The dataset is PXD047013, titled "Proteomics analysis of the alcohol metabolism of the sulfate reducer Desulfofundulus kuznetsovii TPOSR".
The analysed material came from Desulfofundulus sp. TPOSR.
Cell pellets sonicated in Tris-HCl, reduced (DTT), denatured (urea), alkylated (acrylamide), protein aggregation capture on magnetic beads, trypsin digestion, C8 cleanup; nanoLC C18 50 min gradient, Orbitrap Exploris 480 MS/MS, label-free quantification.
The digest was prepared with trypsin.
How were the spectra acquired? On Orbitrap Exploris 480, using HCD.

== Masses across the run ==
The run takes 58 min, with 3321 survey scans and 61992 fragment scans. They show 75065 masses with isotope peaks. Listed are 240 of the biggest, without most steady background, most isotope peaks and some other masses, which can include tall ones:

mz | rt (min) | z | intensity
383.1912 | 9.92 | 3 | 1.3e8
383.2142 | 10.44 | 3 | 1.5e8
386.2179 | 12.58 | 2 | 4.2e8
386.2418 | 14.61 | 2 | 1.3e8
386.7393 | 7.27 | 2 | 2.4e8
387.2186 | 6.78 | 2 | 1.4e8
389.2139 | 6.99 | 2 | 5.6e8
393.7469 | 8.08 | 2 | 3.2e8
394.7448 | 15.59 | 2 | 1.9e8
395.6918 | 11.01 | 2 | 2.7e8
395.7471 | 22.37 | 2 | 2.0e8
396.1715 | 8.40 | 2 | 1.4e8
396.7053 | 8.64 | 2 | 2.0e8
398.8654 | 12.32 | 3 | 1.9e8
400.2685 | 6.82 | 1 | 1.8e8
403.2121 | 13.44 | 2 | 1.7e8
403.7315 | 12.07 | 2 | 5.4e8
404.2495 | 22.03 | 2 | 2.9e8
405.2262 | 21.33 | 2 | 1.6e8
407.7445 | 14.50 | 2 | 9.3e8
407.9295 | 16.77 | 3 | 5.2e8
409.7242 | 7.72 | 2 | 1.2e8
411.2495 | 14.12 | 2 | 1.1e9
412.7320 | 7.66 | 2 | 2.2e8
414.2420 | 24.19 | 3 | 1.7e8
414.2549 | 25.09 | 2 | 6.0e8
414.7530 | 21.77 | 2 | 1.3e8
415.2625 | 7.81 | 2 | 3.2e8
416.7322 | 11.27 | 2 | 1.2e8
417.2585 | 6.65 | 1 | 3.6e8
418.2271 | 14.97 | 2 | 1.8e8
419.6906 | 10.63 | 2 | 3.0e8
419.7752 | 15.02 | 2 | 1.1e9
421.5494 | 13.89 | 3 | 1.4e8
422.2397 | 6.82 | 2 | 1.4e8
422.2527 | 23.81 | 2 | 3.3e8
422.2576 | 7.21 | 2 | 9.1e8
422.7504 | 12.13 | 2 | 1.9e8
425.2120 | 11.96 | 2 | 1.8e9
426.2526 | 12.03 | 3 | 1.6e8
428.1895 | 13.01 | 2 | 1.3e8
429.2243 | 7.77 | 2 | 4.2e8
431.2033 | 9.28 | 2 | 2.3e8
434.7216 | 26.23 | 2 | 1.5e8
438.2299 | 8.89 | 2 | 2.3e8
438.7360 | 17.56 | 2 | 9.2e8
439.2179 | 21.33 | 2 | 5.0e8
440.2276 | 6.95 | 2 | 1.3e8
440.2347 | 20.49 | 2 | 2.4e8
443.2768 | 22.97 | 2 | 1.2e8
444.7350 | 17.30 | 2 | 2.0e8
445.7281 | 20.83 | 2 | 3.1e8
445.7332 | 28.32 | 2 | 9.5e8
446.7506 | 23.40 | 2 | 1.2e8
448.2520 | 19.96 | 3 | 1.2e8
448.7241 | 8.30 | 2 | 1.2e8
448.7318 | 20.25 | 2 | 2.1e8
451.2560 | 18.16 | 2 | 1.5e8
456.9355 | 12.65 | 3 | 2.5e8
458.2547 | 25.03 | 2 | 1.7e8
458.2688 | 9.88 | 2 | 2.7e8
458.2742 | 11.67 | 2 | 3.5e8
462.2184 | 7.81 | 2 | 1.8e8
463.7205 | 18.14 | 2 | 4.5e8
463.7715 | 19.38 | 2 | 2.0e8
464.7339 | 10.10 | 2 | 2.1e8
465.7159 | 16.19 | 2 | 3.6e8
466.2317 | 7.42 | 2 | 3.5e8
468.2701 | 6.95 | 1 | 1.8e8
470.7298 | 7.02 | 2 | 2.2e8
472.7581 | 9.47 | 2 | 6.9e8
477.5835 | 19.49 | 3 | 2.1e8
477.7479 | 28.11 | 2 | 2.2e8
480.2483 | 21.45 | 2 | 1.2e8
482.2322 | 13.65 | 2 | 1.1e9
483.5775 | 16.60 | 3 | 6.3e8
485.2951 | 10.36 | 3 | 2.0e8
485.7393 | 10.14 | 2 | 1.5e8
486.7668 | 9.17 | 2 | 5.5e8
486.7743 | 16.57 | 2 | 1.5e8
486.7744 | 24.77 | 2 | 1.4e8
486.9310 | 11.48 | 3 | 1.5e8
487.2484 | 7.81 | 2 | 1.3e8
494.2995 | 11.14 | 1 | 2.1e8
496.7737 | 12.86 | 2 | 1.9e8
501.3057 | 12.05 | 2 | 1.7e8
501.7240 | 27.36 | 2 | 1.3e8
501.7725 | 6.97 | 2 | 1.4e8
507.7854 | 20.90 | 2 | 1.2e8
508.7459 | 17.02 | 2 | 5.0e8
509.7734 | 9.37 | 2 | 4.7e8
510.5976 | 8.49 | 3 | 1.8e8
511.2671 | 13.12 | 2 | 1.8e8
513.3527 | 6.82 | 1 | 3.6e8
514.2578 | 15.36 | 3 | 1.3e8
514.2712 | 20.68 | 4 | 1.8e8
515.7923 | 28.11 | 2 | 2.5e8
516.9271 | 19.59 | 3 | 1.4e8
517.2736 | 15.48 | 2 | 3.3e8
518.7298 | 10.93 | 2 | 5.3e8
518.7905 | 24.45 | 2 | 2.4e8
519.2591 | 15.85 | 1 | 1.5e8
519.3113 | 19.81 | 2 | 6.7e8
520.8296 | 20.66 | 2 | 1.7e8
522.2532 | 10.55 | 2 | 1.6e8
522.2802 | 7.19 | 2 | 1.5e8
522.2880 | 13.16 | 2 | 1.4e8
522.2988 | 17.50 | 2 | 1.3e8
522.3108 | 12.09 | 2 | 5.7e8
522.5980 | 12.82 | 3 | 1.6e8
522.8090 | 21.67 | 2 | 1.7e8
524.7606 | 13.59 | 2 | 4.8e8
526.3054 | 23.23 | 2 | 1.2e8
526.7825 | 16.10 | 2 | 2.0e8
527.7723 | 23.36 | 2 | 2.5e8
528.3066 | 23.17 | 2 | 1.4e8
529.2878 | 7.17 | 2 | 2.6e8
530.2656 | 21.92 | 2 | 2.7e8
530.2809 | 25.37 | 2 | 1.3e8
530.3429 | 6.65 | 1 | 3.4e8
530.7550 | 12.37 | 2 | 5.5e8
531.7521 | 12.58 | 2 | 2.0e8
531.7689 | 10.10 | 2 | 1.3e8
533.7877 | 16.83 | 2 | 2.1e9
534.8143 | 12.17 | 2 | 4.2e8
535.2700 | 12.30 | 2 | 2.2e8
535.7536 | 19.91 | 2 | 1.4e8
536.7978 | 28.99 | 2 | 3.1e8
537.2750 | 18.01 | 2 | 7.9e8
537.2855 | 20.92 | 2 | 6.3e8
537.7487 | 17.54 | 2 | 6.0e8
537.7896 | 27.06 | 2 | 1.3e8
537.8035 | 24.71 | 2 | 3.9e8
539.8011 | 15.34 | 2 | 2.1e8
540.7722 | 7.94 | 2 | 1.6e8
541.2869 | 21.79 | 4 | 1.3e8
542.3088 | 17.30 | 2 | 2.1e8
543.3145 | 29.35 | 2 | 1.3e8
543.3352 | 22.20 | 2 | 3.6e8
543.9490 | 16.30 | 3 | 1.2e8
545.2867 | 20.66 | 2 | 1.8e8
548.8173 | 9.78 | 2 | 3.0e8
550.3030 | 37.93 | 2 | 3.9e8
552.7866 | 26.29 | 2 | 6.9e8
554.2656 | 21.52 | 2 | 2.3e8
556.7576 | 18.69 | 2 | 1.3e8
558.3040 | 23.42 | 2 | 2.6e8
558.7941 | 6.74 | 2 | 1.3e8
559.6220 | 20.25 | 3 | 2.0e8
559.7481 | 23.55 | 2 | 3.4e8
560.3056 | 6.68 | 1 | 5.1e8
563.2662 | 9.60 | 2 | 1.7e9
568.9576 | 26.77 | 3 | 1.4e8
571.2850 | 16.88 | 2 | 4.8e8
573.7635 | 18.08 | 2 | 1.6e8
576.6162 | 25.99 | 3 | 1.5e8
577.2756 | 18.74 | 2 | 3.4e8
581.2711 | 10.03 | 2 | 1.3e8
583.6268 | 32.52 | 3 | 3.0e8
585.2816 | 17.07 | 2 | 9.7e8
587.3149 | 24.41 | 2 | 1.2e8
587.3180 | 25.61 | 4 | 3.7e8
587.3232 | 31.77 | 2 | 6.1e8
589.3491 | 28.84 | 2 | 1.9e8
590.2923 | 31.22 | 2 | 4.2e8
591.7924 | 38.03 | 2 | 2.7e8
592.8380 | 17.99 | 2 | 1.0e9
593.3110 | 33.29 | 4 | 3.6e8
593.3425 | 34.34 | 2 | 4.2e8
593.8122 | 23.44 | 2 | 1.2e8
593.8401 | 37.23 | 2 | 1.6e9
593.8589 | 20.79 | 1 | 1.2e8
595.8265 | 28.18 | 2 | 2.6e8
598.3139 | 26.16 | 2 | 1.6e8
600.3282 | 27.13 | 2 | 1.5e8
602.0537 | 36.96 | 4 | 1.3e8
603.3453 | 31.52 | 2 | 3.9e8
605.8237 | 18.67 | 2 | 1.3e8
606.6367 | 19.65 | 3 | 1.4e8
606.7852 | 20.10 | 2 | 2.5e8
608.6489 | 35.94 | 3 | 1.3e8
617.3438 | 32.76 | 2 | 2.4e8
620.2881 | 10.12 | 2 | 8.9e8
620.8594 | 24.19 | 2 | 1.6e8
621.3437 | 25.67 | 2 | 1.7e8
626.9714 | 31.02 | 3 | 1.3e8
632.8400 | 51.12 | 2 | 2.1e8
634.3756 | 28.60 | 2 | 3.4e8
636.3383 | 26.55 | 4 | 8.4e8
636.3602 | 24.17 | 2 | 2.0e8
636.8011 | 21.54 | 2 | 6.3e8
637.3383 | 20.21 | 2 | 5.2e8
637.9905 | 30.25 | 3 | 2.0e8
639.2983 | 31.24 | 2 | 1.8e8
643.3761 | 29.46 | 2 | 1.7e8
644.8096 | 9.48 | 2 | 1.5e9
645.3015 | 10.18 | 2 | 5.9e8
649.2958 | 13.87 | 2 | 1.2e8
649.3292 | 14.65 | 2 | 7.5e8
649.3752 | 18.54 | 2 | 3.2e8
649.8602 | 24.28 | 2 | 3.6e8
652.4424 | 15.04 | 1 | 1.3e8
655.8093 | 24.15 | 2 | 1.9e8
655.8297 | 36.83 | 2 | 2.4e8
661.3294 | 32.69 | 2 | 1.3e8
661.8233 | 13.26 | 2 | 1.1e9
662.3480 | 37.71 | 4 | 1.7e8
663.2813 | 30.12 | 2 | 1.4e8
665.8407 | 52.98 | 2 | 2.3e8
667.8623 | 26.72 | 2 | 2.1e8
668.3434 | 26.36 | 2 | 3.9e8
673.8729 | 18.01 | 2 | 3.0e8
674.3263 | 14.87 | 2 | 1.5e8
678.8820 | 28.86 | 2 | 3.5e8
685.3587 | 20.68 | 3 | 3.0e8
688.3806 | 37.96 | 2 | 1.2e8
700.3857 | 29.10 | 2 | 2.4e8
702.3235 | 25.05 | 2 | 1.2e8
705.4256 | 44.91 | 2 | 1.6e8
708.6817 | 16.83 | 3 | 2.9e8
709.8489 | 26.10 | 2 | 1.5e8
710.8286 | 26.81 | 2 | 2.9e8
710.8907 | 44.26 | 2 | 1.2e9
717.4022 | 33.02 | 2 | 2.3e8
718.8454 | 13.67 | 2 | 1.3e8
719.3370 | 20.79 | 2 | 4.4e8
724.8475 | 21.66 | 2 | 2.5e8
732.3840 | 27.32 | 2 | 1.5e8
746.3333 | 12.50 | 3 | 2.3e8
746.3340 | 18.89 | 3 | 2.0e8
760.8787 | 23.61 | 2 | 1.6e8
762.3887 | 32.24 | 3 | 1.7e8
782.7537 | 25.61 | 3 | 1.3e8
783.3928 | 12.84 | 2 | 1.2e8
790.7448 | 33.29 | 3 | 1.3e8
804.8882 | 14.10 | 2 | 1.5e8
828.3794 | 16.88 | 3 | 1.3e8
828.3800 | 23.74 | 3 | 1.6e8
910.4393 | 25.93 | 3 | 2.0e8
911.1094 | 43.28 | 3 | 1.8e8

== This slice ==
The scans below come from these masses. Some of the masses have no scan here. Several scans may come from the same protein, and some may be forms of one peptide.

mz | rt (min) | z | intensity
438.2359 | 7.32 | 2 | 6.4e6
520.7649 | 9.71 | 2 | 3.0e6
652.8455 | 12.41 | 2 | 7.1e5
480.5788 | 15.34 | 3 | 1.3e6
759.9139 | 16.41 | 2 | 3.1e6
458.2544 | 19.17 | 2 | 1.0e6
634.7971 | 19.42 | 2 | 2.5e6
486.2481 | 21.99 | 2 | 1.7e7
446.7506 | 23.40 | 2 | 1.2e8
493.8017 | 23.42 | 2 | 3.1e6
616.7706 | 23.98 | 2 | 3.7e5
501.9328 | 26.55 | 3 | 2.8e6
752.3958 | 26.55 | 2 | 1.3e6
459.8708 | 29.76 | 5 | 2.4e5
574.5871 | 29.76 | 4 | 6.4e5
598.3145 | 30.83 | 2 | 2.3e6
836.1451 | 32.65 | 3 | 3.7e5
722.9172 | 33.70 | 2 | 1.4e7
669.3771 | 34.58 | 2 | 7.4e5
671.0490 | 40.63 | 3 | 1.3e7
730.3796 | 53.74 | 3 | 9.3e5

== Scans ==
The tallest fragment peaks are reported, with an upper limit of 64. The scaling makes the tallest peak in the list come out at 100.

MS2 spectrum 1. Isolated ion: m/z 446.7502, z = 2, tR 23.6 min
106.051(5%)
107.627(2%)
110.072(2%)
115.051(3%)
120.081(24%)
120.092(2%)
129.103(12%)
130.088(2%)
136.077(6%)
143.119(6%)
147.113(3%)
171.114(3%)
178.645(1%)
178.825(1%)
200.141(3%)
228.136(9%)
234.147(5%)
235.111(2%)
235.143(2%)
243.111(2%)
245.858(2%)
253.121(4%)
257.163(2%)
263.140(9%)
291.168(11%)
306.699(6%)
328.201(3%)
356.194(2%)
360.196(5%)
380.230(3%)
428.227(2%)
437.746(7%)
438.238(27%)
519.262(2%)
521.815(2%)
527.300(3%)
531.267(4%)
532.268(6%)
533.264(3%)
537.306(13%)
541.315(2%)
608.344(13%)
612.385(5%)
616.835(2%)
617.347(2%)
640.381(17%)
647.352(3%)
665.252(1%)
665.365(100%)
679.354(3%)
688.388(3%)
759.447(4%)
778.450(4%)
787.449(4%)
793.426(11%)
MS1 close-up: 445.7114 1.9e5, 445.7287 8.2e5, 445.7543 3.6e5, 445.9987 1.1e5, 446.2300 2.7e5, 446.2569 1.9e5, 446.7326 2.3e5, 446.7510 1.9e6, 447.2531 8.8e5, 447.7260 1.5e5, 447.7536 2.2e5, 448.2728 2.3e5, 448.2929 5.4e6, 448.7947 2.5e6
Peak annotations: 115.051 is b2 | 120.081 is Imm-F | 129.103 is y1-H2O | 130.088 is y1-NH3 | 143.119 is internal GI-CO | 147.113 is y1 | 171.114 is internal GI | 200.141 is a3 | 228.136 is b3 | 234.147 is y2 | 291.168 is y3 | 328.201 is a5 | 356.194 is b5 | 437.746 is precursor-H2O 2+ | 438.238 is y4 | 537.306 is y5 | 608.344 is y6 | 647.352 is y7-H2O | 665.365 is y7 | 778.450 is y8
Call: GGIGAVFGSK (0.99)

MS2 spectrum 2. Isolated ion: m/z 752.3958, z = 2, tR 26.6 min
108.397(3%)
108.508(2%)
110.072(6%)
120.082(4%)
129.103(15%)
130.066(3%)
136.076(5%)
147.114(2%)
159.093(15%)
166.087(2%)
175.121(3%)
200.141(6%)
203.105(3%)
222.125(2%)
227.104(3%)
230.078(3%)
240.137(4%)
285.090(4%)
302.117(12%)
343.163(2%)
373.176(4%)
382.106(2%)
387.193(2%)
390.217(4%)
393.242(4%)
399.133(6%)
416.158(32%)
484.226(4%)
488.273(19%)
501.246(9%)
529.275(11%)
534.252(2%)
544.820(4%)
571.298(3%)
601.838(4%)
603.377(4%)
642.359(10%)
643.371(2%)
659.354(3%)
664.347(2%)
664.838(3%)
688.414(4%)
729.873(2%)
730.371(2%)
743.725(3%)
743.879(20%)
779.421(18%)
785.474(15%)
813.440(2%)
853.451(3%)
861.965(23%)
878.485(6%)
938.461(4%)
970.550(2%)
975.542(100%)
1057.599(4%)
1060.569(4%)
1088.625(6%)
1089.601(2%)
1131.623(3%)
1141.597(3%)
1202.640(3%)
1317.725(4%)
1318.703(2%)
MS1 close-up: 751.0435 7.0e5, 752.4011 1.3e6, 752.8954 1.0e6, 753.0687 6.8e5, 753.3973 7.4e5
Peak annotations: 110.072 is Imm-H | 159.093 is Imm-W | 227.104 is internal PE | 230.078 is internal DN | 302.117 is b2 | 343.163 is internal DNL | 373.176 is y4 | 390.217 is y7 2+ | 399.133 is b3-NH3 | 416.158 is b3 | 488.273 is y9 2+ | 529.275 is y5 | 544.820 is y10 2+ | 601.838 is y11 2+ | 603.377 is internal PVHLR | 642.359 is y6 | 659.354 is y12 2+ | 743.879 is precursor-NH3 2+ | 779.421 is y7 | 878.485 is y8 | 975.542 is y9 | 1088.625 is y10 | 1131.623 is b9
Call: WDNLPVHLRPEAG (0.99)

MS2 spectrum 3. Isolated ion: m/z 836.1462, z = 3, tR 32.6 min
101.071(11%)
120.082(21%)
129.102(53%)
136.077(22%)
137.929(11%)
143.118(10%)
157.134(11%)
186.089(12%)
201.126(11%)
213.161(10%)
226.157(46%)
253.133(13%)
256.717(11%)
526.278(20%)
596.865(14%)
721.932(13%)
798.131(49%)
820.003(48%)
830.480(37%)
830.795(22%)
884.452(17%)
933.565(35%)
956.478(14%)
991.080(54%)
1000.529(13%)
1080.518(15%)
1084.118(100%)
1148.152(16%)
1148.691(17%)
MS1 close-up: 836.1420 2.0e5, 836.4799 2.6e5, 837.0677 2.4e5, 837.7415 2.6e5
Peak annotations: 226.157 is internal PK | 526.278 is b5 | 596.865 is y11 2+ | 721.932 is y13 2+ | 798.131 is y21 3+ | 820.003 is y15 2+ | 830.480 is precursor-NH3 3+ | 884.452 is b16 2+ | 933.565 is y17 2+ | 991.080 is y18 2+ | 1084.118 is y19 2+ | 1148.152 is y20 2+
Call: GGPKWDNLPVHLRPEAGALLPLR (0.90)

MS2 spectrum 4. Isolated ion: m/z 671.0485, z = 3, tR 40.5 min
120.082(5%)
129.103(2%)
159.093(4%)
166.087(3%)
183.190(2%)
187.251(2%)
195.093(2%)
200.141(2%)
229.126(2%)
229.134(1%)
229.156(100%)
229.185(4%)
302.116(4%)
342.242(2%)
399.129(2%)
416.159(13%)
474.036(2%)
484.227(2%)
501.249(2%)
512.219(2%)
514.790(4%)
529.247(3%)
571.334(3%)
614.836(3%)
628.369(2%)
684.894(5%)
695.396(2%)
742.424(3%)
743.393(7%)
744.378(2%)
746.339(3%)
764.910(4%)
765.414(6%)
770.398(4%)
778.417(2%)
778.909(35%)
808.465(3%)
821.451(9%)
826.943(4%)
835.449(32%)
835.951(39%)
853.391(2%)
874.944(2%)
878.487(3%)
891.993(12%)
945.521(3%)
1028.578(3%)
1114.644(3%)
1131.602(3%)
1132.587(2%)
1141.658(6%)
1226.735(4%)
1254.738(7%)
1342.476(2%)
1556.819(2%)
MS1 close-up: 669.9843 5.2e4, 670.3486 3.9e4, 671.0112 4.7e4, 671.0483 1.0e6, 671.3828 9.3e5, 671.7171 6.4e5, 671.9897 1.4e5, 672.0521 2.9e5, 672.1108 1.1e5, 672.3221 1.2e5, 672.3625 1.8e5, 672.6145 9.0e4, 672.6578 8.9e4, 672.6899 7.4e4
Compared with scan 2, the neutral mass is about 507.35 Da heavier. Shared peaks include that scan's b2, b3 and b9.
Peak annotations: 159.093 is Imm-W | 229.156 is y2 | 302.116 is b2 | 342.242 is y3 | 399.129 is b3-NH3 | 416.159 is b3 | 501.249 is a4 | 512.219 is b4-NH3 | 529.247 is b4 | 614.836 is b10 2+ | 743.393 is b13 2+ | 770.398 is b14-NH3 2+ | 778.909 is b14 2+ | 826.943 is b15-NH3 2+ | 835.449 is b15 2+ | 835.951 is b15 2+ isotope | 891.993 is b16 2+ | 1131.602 is b9 | 1556.819 is b14
Call: WDNLPVHLRPEAGALLPL (0.99)

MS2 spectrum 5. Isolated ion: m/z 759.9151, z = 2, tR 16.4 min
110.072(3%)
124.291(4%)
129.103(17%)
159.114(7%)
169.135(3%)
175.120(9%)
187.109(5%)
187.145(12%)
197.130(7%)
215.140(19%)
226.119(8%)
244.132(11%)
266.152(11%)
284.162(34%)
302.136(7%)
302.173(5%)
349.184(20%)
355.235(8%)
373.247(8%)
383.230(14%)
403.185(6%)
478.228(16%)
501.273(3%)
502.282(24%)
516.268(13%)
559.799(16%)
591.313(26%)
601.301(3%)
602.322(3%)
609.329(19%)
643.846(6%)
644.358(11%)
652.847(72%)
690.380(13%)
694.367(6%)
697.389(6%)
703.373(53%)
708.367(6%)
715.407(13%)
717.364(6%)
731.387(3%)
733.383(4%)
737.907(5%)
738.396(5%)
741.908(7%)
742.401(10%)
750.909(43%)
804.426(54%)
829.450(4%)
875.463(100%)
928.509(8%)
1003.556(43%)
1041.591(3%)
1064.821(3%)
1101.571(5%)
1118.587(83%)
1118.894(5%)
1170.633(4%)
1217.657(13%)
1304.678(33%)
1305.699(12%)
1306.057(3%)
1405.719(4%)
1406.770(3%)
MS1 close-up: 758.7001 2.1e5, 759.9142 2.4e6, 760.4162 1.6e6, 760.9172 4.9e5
Peak annotations: 159.114 is internal SV-CO | 175.120 is y1 | 187.109 is internal SV | 187.145 is a2 | 197.130 is b2-H2O | 215.140 is b2 | 244.132 is internal DK | 284.162 is b3-H2O | 302.136 is internal SVD | 302.173 is b3 | 349.184 is y3 | 383.230 is b4-H2O | 403.185 is internal TSVD | 478.228 is y4 | 502.282 is y9 2+ | 516.268 is b5 | 559.799 is y10 2+ | 591.313 is y5 | 609.329 is y11 2+ | 643.846 is y12-H2O 2+ | 644.358 is b6 | 652.847 is y12 2+ | 690.380 is y6 | 694.367 is y13-H2O 2+ | 697.389 is b7-H2O | 703.373 is y13 2+ | 715.407 is b7 | 750.909 is precursor-H2O 2+ | 804.426 is y7 | 829.450 is b8 | 875.463 is y8 | 928.509 is b9 | 1003.556 is y9 | 1041.591 is b10 | 1101.571 is y10-NH3 | 1118.587 is y10 | 1170.633 is b11 | 1217.657 is y11 | 1304.678 is y12 | 1405.719 is y13
Call: LTSVDKANVLESSR (0.99)

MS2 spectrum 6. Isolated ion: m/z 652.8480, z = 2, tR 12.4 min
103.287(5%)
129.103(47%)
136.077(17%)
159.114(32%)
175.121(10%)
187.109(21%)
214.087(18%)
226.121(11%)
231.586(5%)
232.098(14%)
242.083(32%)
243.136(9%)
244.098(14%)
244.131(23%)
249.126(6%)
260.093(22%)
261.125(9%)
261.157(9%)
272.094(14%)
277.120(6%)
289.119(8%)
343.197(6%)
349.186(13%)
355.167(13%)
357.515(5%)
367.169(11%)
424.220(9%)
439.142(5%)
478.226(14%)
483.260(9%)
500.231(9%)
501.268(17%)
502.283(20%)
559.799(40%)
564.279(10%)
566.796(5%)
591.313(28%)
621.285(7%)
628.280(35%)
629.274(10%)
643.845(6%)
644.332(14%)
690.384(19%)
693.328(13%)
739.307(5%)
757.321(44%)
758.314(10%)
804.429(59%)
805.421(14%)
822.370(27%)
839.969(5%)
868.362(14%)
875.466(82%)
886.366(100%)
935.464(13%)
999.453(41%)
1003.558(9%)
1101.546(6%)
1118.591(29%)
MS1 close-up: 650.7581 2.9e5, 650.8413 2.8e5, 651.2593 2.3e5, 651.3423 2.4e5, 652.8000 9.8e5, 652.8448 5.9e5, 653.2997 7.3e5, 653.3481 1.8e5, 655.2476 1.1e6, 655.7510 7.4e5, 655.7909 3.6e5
Relative to scan 5, this peptide measures about 214.13 Da lighter. Recurring here: scan 5's y5, y6, y7, y8, y9, y9 2+, y10 and y10 2+. Moved by the same mass: that scan's b7 to 501.268 (b5 here).
Peak annotations: 159.114 is a2 | 175.121 is y1 | 187.109 is b2 | 343.197 is internal VDK | 349.186 is y3 | 478.226 is y4 | 483.260 is b5-H2O | 501.268 is b5 | 502.283 is y9 2+ | 559.799 is y10 2+ | 591.313 is y5 | 643.845 is precursor-H2O 2+ | 644.332 is precursor-NH3 2+ | 690.384 is y6 | 804.429 is y7 | 875.466 is y8 | 1003.558 is y9 | 1101.546 is y10-NH3 | 1118.591 is y10
Call: SVDKANVLESSR (0.99)

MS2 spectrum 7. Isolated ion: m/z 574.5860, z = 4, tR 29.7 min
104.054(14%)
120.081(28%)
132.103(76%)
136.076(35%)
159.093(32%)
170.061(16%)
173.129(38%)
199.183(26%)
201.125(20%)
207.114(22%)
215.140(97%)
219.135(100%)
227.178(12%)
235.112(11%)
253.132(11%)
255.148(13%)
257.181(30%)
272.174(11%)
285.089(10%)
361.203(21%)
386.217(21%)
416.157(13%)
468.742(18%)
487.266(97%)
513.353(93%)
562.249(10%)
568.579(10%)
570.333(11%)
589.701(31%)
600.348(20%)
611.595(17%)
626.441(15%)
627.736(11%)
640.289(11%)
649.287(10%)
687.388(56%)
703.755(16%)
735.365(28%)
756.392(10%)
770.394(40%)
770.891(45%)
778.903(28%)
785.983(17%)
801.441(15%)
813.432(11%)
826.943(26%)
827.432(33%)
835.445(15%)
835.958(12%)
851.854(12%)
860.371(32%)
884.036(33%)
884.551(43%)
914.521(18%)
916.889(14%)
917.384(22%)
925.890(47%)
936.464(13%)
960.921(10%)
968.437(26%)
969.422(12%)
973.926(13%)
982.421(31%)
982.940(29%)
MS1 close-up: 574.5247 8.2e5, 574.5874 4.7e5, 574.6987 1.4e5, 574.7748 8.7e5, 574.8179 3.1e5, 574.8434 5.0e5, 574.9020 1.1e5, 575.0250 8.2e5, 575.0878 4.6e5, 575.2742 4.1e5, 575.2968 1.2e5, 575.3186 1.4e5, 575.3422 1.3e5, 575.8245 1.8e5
Against scan 4, this peptide measures about 284.19 Da heavier. Shared peaks include that scan's b3, b14 2+ and b15 2+. Moved by the same mass: scan 4's y2 to 513.353 (y4 here), y3 to 626.441 (y5 here).
Peak annotations: 159.093 is Imm-W | 257.181 is y4 2+ | 416.157 is b3 | 513.353 is y4 | 570.333 is precursor-NH3 4+ | 589.701 is y16 3+ | 626.441 is y5 | 703.755 is y19 3+ | 770.394 is b14-NH3 2+ | 770.891 is b14-NH3 2+ isotope | 778.903 is b14 2+ | 785.983 is y14 2+ | 826.943 is b15-NH3 2+ | 835.445 is b15 2+ | 884.036 is y16 2+
Call: WDNLPVHLRPEAGALLPLRK (0.90)

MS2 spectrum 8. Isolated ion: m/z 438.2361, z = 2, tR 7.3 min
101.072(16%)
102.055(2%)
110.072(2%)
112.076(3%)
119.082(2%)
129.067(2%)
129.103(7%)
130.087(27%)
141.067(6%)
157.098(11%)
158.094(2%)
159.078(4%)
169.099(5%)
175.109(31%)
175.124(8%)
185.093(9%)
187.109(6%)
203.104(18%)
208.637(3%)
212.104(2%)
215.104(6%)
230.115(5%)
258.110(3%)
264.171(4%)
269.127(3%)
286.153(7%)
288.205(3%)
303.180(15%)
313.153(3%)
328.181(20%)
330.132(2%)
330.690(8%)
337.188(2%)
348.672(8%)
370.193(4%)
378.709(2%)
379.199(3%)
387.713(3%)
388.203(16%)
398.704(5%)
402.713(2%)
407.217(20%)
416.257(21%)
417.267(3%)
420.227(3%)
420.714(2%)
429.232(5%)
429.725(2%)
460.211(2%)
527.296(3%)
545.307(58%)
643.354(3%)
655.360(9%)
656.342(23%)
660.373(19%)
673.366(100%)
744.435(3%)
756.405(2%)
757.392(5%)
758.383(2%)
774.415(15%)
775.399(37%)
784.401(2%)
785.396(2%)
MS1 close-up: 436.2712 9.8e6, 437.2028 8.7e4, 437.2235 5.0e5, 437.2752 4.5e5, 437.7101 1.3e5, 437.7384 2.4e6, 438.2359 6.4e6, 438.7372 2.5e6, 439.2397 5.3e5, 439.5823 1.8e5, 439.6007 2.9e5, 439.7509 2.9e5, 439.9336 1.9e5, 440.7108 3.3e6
Peak annotations: 101.072 is Imm-Q | 102.055 is Imm-E | 158.094 is y1-NH3 | 175.109 is a2 | 185.093 is b2-H2O | 203.104 is b2 | 212.104 is internal TQ-H2O | 230.115 is internal TQ | 258.110 is internal QE | 286.153 is y2-NH3 | 303.180 is y2 | 313.153 is b3-H2O | 328.181 is y5-H2O 2+ | 337.188 is y5 2+ | 378.709 is y6-H2O 2+ | 379.199 is y6-NH3 2+ | 387.713 is y6 2+ | 429.232 is precursor-H2O 2+ | 429.725 is precursor-NH3 2+ | 460.211 is b4 | 527.296 is y4-H2O | 545.307 is y4 | 655.360 is y5-H2O | 656.342 is y5-NH3 | 673.366 is y5 | 756.405 is y6-H2O | 757.392 is y6-NH3 | 774.415 is y6
Call: TTQEIQR (0.99)

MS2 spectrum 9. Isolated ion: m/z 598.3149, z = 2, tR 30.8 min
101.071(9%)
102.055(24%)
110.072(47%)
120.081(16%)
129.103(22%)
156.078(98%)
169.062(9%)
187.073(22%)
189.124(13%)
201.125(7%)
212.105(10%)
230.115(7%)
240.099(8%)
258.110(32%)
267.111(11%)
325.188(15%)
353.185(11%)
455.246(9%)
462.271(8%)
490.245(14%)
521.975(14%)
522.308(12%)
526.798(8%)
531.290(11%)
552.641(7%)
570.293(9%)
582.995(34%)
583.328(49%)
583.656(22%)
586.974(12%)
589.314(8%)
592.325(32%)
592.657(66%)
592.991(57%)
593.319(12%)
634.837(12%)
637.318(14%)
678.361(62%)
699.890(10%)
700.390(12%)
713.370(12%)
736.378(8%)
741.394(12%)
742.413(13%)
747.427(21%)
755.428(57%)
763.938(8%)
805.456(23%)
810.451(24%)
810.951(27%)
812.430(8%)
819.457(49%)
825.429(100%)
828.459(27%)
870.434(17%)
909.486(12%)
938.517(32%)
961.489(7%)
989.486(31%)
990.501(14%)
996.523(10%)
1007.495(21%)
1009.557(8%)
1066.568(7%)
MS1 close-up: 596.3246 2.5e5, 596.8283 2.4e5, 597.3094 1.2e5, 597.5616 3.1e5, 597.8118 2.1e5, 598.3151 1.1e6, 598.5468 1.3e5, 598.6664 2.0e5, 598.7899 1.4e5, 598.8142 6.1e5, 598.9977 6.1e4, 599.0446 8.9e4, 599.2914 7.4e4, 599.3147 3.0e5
Peak annotations: no assignments
Call: unassigned

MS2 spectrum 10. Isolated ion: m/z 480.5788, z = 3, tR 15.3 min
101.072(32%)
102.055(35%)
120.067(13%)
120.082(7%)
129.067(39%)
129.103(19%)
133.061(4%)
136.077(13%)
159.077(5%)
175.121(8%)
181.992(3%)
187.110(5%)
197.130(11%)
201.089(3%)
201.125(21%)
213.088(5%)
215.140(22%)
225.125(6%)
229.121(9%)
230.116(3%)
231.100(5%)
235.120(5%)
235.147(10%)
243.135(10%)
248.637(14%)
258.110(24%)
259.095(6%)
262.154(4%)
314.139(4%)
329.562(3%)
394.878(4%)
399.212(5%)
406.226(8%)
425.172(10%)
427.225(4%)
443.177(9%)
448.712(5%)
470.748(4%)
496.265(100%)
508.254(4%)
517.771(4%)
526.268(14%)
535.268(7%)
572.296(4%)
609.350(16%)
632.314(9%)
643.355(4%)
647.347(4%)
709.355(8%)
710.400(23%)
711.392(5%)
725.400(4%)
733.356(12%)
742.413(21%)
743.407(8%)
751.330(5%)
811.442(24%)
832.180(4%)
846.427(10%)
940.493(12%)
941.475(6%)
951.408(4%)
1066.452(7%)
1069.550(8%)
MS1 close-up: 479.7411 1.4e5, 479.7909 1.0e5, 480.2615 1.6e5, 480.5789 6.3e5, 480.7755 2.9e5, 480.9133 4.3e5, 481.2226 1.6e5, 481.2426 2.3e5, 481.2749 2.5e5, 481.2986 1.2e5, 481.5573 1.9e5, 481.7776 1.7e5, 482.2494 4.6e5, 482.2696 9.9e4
Peak annotations: 101.072 is a2 | 102.055 is Imm-E | 129.067 is b2 | 175.121 is y1 | 197.130 is internal TL-H2O | 201.089 is internal AE | 213.088 is internal ET-H2O | 215.140 is internal TL | 225.125 is internal EI-H2O | 230.116 is a3 | 231.100 is internal ET | 235.120 is internal PH | 243.135 is internal EI | 248.637 is y4 2+ | 258.110 is b3 | 259.095 is internal EE | 262.154 is y2 | 394.878 is y10 3+ | 399.212 is y3 | 406.226 is y7 2+ | 470.748 is y8 2+ | 496.265 is y4 | 526.268 is y9-H2O 2+ | 535.268 is y9 2+ | 609.350 is y5 | 710.400 is y6 | 811.442 is y7 | 940.493 is y8
Call: GAEIEETTLPHSR (0.99)

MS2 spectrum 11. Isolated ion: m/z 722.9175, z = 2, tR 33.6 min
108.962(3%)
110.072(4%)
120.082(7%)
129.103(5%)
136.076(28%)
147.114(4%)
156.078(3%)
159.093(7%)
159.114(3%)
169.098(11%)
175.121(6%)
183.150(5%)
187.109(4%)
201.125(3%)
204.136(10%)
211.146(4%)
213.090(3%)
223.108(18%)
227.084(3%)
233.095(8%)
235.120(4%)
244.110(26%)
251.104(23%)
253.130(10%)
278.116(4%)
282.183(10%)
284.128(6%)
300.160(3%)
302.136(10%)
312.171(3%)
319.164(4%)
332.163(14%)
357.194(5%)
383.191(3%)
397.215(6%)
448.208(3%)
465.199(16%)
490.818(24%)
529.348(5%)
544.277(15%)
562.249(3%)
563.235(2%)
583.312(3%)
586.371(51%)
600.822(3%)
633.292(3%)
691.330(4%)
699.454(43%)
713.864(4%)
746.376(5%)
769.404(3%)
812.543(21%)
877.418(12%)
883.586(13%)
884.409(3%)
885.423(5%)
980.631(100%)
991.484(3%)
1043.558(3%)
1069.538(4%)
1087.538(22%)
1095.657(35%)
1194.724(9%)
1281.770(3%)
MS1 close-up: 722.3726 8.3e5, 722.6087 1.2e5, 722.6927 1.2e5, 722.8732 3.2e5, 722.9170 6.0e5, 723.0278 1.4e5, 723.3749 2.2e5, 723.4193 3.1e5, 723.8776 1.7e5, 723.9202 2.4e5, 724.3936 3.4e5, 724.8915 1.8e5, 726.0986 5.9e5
Peak annotations: 136.076 is Imm-Y | 159.114 is internal SV-CO | 169.098 is internal PA | 175.121 is y1 | 187.109 is internal SV | 213.090 is internal DP | 223.108 is a2 | 233.095 is b2-H2O | 251.104 is b2 | 282.183 is internal PAL | 284.128 is internal DPA | 302.136 is internal SVD | 332.163 is b3-H2O | 465.199 is b4 | 490.818 is y10 2+ | 529.348 is y5 | 562.249 is b5 | 586.371 is y6 | 633.292 is b6 | 699.454 is y7 | 746.376 is b7 | 812.543 is y8 | 883.586 is y9 | 980.631 is y10 | 1095.657 is y11 | 1194.724 is y12 | 1281.770 is y13
Call: YSVDPALIGGVVVR (0.99)

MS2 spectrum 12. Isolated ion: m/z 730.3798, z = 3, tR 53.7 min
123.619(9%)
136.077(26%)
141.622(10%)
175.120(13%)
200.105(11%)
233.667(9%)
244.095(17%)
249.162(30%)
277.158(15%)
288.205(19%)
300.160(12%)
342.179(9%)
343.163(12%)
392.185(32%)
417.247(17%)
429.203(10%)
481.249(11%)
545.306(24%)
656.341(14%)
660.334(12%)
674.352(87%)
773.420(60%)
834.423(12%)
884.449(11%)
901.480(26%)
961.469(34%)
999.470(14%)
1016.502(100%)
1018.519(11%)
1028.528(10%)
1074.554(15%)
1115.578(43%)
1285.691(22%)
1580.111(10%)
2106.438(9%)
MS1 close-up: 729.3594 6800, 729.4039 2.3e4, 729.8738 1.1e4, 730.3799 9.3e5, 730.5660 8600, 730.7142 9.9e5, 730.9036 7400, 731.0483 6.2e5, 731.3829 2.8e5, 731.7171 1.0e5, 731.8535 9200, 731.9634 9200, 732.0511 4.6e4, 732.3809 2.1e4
Peak annotations: 136.077 is Imm-Y | 175.120 is y1 | 200.105 is internal AQ | 244.095 is internal DQ | 249.162 is a2 | 277.158 is b2 | 288.205 is y2 | 300.160 is internal DLA | 343.163 is internal VDQ | 392.185 is b3 | 417.247 is y3 | 429.203 is internal DLAE | 545.306 is y4 | 656.341 is y5-H2O | 674.352 is y5 | 773.420 is y6 | 834.423 is y15-NH3 2+ | 884.449 is y7-NH3 | 901.480 is y7 | 961.469 is b9 | 1016.502 is y8 | 1074.554 is b10 | 1115.578 is y9 | 1285.691 is y11
Call: LYDLAEAQGLVDQVEQELR (0.99)

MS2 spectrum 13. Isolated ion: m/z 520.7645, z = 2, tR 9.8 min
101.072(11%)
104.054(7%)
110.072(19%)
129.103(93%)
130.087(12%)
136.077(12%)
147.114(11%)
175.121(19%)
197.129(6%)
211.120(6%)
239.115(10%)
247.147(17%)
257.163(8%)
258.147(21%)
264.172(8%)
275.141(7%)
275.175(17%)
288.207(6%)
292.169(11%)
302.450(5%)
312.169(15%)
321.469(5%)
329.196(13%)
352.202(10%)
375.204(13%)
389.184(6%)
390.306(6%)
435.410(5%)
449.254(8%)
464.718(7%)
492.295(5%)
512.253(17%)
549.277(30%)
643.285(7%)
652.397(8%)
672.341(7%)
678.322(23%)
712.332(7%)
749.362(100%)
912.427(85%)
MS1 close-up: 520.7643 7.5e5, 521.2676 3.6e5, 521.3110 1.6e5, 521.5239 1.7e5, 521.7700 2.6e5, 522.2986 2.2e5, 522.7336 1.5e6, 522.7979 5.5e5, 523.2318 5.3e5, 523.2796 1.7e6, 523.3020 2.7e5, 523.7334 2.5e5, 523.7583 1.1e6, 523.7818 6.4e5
Peak annotations: 136.077 is Imm-Y | 175.121 is y1 | 264.172 is a2 | 275.141 is b5 2+ | 292.169 is b2 | 312.169 is y3-NH3 | 329.196 is y3 | 512.253 is precursor-NH3 2+ | 549.277 is b5 | 678.322 is y6 | 712.332 is b6 | 749.362 is y7 | 912.427 is y8
Call: KYAEGYPGR (0.99)

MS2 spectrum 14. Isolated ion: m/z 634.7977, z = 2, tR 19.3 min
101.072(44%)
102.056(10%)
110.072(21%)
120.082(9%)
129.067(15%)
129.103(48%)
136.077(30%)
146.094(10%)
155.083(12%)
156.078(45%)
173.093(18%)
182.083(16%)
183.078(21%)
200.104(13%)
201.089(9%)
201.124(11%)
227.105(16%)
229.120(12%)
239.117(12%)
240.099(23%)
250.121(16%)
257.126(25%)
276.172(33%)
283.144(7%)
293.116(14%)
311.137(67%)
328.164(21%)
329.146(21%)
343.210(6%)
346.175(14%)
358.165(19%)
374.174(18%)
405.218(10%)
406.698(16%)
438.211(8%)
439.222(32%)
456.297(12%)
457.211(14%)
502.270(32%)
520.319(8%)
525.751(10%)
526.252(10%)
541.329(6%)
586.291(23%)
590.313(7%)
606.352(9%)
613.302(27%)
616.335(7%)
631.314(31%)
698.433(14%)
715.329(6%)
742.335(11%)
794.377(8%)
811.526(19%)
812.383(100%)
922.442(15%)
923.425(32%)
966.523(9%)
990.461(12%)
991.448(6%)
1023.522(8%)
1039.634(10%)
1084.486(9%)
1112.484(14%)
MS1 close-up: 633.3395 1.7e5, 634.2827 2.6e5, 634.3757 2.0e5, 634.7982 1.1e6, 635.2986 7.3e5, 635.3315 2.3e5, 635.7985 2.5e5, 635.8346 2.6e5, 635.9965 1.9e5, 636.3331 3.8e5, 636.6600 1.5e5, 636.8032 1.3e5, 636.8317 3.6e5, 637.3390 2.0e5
Peak annotations: 101.072 is Imm-Q | 102.056 is a1 | 120.082 is Imm-F | 136.077 is Imm-Y | 173.093 is a2 | 182.083 is y1 | 183.078 is b2-H2O | 200.104 is internal AQ | 201.089 is b2 | 227.105 is internal PE | 257.126 is internal QQ | 276.172 is internal FK | 293.116 is y2-H2O | 311.137 is b3-H2O | 328.164 is internal AQQ | 329.146 is b3 | 358.165 is y5 2+ | 374.174 is internal PEF | 405.218 is internal EFK | 406.698 is y6 2+ | 439.222 is y3 | 457.211 is b4 | 502.270 is internal PEFK | 525.751 is y8-H2O 2+ | 526.252 is y8-NH3 2+ | 586.291 is y4 | 631.314 is internal PEFKE | 715.329 is y5 | 794.377 is y6-H2O | 812.383 is y6 | 922.442 is y7-H2O | 923.425 is y7-NH3
Call: EAQQPEFKEY (0.99)

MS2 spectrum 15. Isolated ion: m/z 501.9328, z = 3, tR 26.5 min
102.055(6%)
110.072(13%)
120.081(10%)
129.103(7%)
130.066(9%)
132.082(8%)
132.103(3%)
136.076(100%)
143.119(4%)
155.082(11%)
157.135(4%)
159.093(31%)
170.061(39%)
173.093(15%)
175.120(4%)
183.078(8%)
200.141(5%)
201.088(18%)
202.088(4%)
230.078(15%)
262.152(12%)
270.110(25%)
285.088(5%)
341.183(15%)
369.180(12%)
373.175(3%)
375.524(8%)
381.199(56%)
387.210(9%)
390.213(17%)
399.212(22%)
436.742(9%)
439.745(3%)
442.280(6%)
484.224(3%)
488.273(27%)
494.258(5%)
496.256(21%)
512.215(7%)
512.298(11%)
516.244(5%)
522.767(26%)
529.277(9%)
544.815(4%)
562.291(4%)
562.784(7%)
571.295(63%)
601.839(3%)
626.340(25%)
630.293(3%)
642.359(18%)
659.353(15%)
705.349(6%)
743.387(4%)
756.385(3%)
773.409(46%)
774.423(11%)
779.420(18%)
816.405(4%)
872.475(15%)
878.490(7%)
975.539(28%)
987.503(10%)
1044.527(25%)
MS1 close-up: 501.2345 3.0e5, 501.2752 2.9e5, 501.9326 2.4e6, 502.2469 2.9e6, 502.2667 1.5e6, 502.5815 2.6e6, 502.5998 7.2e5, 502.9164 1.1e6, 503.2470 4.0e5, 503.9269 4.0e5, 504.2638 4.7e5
The same neutral mass as scan 2, in a different charge state and at about the same time. Recurring here: that scan's y7, y7 2+, y8, y9, y9 2+, y10 2+, y11 2+ and y12 2+.
Peak annotations: 102.055 is Imm-E | 110.072 is Imm-H | 159.093 is Imm-W | 373.175 is y4 | 390.213 is y7 2+ | 439.745 is y8 2+ | 488.273 is y9 2+ | 496.256 is precursor-NH3 3+ | 512.215 is b4-NH3 | 529.277 is y5 | 544.815 is y10 2+ | 601.839 is y11 2+ | 642.359 is y6 | 659.353 is y12 2+ | 779.420 is y7 | 878.490 is y8 | 975.539 is y9
Call: WDNLPVHLRPEAG (0.99)

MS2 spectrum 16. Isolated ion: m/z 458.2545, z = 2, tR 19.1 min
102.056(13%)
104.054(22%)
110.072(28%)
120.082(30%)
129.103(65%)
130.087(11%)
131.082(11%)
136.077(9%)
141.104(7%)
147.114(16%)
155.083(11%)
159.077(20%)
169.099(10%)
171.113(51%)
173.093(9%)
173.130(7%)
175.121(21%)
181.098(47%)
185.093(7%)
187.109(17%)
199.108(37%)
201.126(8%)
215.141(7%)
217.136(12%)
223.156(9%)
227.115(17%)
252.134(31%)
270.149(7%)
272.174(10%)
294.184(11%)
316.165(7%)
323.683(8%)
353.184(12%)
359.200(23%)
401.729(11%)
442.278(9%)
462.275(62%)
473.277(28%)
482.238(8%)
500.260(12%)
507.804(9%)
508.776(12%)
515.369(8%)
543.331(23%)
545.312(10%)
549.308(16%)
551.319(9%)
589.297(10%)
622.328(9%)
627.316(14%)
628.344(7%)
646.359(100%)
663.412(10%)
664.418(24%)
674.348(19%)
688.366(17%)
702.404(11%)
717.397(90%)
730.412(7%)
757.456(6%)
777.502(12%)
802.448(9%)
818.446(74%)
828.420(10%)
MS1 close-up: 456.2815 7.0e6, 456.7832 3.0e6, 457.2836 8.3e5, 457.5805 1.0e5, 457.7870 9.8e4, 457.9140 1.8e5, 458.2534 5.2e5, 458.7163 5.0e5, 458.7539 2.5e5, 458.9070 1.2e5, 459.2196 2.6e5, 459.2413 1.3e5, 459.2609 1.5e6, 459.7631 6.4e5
Peak annotations: 120.082 is Imm-F | 129.103 is y1-H2O | 130.087 is y1-NH3 | 141.104 is internal AP-CO | 147.114 is y1 | 155.083 is internal TA-H2O | 169.099 is internal AP | 171.113 is a2 | 173.093 is internal TA | 181.098 is b2-H2O | 185.093 is internal PS | 199.108 is b2 | 252.134 is b3-H2O | 270.149 is b3 | 294.184 is y2 | 316.165 is internal PAF | 323.683 is y6 2+ | 353.184 is internal APSP | 359.200 is y7 2+ | 462.275 is y4 | 549.308 is y5 | 622.328 is b7 | 628.344 is y6-H2O | 646.359 is y6 | 717.397 is y7 | 818.446 is y8
Call: PTAPSPAFK (0.99)

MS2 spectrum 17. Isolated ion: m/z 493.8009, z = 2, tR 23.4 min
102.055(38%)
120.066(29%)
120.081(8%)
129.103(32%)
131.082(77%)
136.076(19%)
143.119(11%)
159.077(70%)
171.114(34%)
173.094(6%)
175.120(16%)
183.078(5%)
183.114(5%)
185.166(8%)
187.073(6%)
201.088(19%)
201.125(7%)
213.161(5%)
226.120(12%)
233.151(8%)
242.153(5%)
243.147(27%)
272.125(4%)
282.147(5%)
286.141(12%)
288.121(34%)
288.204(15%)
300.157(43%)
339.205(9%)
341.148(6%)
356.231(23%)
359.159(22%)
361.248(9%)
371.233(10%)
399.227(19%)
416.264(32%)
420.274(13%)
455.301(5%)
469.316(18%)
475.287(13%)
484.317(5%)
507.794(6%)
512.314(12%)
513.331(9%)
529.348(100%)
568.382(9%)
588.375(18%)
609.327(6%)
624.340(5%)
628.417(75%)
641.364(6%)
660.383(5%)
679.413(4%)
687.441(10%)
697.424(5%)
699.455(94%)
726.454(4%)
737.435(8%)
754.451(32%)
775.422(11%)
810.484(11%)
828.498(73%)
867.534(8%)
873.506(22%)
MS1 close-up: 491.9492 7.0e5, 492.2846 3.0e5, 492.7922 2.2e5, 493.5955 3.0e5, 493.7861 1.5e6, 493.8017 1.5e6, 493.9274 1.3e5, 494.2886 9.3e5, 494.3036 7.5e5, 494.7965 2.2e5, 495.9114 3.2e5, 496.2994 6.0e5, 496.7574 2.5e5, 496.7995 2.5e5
Peak annotations: 102.055 is y1-H2O | 120.066 is y1 | 143.119 is a2 | 171.114 is b2 | 233.151 is y2 | 282.147 is b3-H2O | 286.141 is internal GEV | 300.157 is b3 | 356.231 is internal LNK | 361.248 is y3 | 371.233 is a4 | 399.227 is b4 | 455.301 is internal VLNK | 469.316 is internal LNKI | 475.287 is y4 | 484.317 is a5 | 512.314 is b5 | 588.375 is y5 | 609.327 is b6-NH3 | 687.441 is y6 | 726.454 is a7 | 754.451 is b7 | 867.534 is b8 | 873.506 is y8
Call: LGEVLNKIT (0.99)

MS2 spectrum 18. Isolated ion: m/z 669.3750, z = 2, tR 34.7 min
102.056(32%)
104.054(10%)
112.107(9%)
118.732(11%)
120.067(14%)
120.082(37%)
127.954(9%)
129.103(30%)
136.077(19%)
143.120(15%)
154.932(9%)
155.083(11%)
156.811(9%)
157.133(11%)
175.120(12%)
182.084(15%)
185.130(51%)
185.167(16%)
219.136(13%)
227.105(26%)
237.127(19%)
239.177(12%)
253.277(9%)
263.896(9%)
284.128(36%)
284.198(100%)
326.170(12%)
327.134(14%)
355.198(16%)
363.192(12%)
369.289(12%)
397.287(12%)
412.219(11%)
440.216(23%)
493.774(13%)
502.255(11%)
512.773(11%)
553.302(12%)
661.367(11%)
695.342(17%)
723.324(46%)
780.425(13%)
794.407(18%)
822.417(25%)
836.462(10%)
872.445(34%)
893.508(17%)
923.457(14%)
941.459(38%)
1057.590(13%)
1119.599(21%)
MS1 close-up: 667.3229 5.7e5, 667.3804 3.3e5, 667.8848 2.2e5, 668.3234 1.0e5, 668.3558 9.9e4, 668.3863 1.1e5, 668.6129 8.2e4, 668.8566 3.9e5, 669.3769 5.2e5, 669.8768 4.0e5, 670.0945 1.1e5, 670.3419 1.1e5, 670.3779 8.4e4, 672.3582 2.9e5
Peak annotations: 102.056 is y1-H2O | 120.067 is y1 | 157.133 is a2 | 185.130 is b2 | 219.136 is y2 | 284.128 is internal GPE | 284.198 is b3 | 327.134 is internal PGDG | 369.289 is a4 | 397.287 is b4 | 440.216 is internal PGDGI | 502.255 is y5 | 893.508 is b10 | 923.457 is y10-H2O | 941.459 is y10 | 1119.599 is b12
Call: IAVLPGDGIGPEVT (0.99)

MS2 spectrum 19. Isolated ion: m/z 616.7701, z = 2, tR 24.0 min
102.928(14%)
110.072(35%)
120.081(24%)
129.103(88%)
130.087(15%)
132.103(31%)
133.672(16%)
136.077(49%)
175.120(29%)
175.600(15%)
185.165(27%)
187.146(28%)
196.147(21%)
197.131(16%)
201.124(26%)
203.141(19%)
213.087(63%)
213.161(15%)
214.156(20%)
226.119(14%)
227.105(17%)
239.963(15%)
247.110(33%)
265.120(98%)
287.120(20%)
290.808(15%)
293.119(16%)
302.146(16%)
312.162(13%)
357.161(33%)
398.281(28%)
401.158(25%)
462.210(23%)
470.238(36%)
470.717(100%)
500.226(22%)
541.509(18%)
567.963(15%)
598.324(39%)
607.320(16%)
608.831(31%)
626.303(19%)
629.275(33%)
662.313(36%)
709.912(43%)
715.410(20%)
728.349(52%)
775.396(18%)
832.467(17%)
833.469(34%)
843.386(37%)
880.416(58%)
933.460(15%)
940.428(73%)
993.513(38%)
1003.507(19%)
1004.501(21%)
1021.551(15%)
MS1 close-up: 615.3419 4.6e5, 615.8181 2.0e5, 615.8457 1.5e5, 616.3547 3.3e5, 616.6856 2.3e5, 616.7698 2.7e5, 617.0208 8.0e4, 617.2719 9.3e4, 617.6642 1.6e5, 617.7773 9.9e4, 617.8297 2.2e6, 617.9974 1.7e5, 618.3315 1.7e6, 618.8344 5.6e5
Peak annotations: 110.072 is Imm-H | 136.077 is Imm-Y | 265.120 is a2 | 287.120 is y2 | 293.119 is b2 | 401.158 is y3 | 462.210 is y8-NH3 2+ | 470.717 is y8 2+ | 500.226 is y4 | 629.275 is y5 | 728.349 is y6 | 843.386 is y7 | 940.428 is y8
Call: EYPDVEVNHM (0.99)

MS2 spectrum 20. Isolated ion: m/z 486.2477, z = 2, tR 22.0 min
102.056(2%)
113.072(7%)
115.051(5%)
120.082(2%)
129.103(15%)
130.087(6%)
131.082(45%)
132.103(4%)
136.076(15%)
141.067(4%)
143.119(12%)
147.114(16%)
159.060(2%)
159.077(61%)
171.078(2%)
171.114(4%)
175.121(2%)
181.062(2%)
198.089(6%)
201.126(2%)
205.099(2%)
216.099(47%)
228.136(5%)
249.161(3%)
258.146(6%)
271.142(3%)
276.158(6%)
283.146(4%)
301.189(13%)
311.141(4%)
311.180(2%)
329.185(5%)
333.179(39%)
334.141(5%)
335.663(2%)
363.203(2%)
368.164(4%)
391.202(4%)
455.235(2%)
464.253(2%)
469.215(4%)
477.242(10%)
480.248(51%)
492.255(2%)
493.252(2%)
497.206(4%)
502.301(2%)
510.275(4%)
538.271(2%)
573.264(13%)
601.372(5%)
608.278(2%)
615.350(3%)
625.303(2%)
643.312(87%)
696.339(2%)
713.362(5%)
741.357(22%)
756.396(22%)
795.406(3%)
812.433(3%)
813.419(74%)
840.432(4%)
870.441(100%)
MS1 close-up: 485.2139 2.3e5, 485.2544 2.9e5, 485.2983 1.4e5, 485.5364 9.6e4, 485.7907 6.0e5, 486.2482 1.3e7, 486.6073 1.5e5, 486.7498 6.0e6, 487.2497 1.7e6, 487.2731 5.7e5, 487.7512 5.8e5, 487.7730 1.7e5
Peak annotations: 102.056 is Imm-E | 115.051 is internal GG | 120.082 is Imm-F | 129.103 is y1-H2O | 130.087 is y1-NH3 | 131.082 is a2 | 136.076 is Imm-Y | 141.067 is b2-H2O | 143.119 is internal GL-CO | 147.114 is y1 | 159.077 is b2 | 171.114 is internal GL | 198.089 is b3-H2O | 205.099 is internal FG | 216.099 is b3 | 228.136 is internal GGL | 258.146 is y2-H2O | 276.158 is y2 | 283.146 is internal YF-CO | 301.189 is a4 | 311.141 is internal YF | 329.185 is b4 | 333.179 is y3 | 334.141 is internal FGE | 368.164 is internal YFG | 391.202 is internal GGLY | 477.242 is precursor-H2O 2+ | 480.248 is y4 | 497.206 is internal YFGE | 625.303 is y5-H2O | 643.312 is y5 | 696.339 is b7 | 756.396 is y6 | 795.406 is y7-H2O | 813.419 is y7 | 870.441 is y8
Call: TGGLYFGEK (0.99)

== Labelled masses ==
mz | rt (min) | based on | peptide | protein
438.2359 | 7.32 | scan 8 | TTQEIQR | leuB
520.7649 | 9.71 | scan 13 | KYAEGYPGR | glyA
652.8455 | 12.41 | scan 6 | SVDKANVLESSR | leuB
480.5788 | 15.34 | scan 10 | GAEIEETTLPHSR | a variant or close relative of gatA
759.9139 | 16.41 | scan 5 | LTSVDKANVLESSR | leuB
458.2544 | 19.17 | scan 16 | PTAPSPAFK | gatA
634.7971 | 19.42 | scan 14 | EAQQPEFKEY | glyA
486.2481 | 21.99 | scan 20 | TGGLYFGEK | leuB
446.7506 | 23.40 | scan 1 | GGIGAVFGSK | Aldehyde ferredoxin oxidoreductase (A0A6N7IT39)
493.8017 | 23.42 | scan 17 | LGEVLNKIT | atpH
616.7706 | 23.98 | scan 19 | EYPDVEVNHM | leuB
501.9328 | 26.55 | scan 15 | WDNLPVHLRPEAG | leuB
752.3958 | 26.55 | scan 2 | WDNLPVHLRPEAG | leuB
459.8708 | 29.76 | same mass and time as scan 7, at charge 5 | WDNLPVHLRPEAGALLPLRK | leuB
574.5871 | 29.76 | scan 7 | WDNLPVHLRPEAGALLPLRK | leuB
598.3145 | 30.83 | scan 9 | unlabelled | -
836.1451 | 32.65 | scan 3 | GGPKWDNLPVHLRPEAGALLPLR | leuB
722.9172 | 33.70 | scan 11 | YSVDPALIGGVVVR | atpH
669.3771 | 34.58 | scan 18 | IAVLPGDGIGPEVT | leuB
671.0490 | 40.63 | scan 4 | WDNLPVHLRPEAGALLPL | leuB
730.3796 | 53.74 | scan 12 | LYDLAEAQGLVDQVEQELR | atpH

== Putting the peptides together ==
- Scans 2, 3, 4, 5, 6, 7, 8, 15, 18, 19 and 20: 10 peptides of 3-isopropylmalate dehydrogenase (leuB, A0A1M6E4N2, Desulfofundulus thermosubterraneus). These scans cover residues 5-18, 75-98, 138-146, 164-170, 186-199 and 211-220 of its 361 residues.
- Scans 10 and 16: 2 peptides of Glutamyl-tRNA(Gln) amidotransferase subunit A (gatA, A0A1M6ITT8, Desulfofundulus thermosubterraneus) or of its close relatives.
- Scans 11, 12 and 17: 3 peptides of ATP synthase subunit delta (atpH, A0A1M6HNW3, Desulfofundulus thermosubterraneus). These scans cover residues 14-32, 126-134 and 142-155 of its 180 residues.
- Scans 13 and 14: 2 peptides of Serine hydroxymethyltransferase (glyA, A0A1M6HMU9, Desulfofundulus thermosubterraneus). These scans cover residues 53-61 and 275-284 of its 413 residues.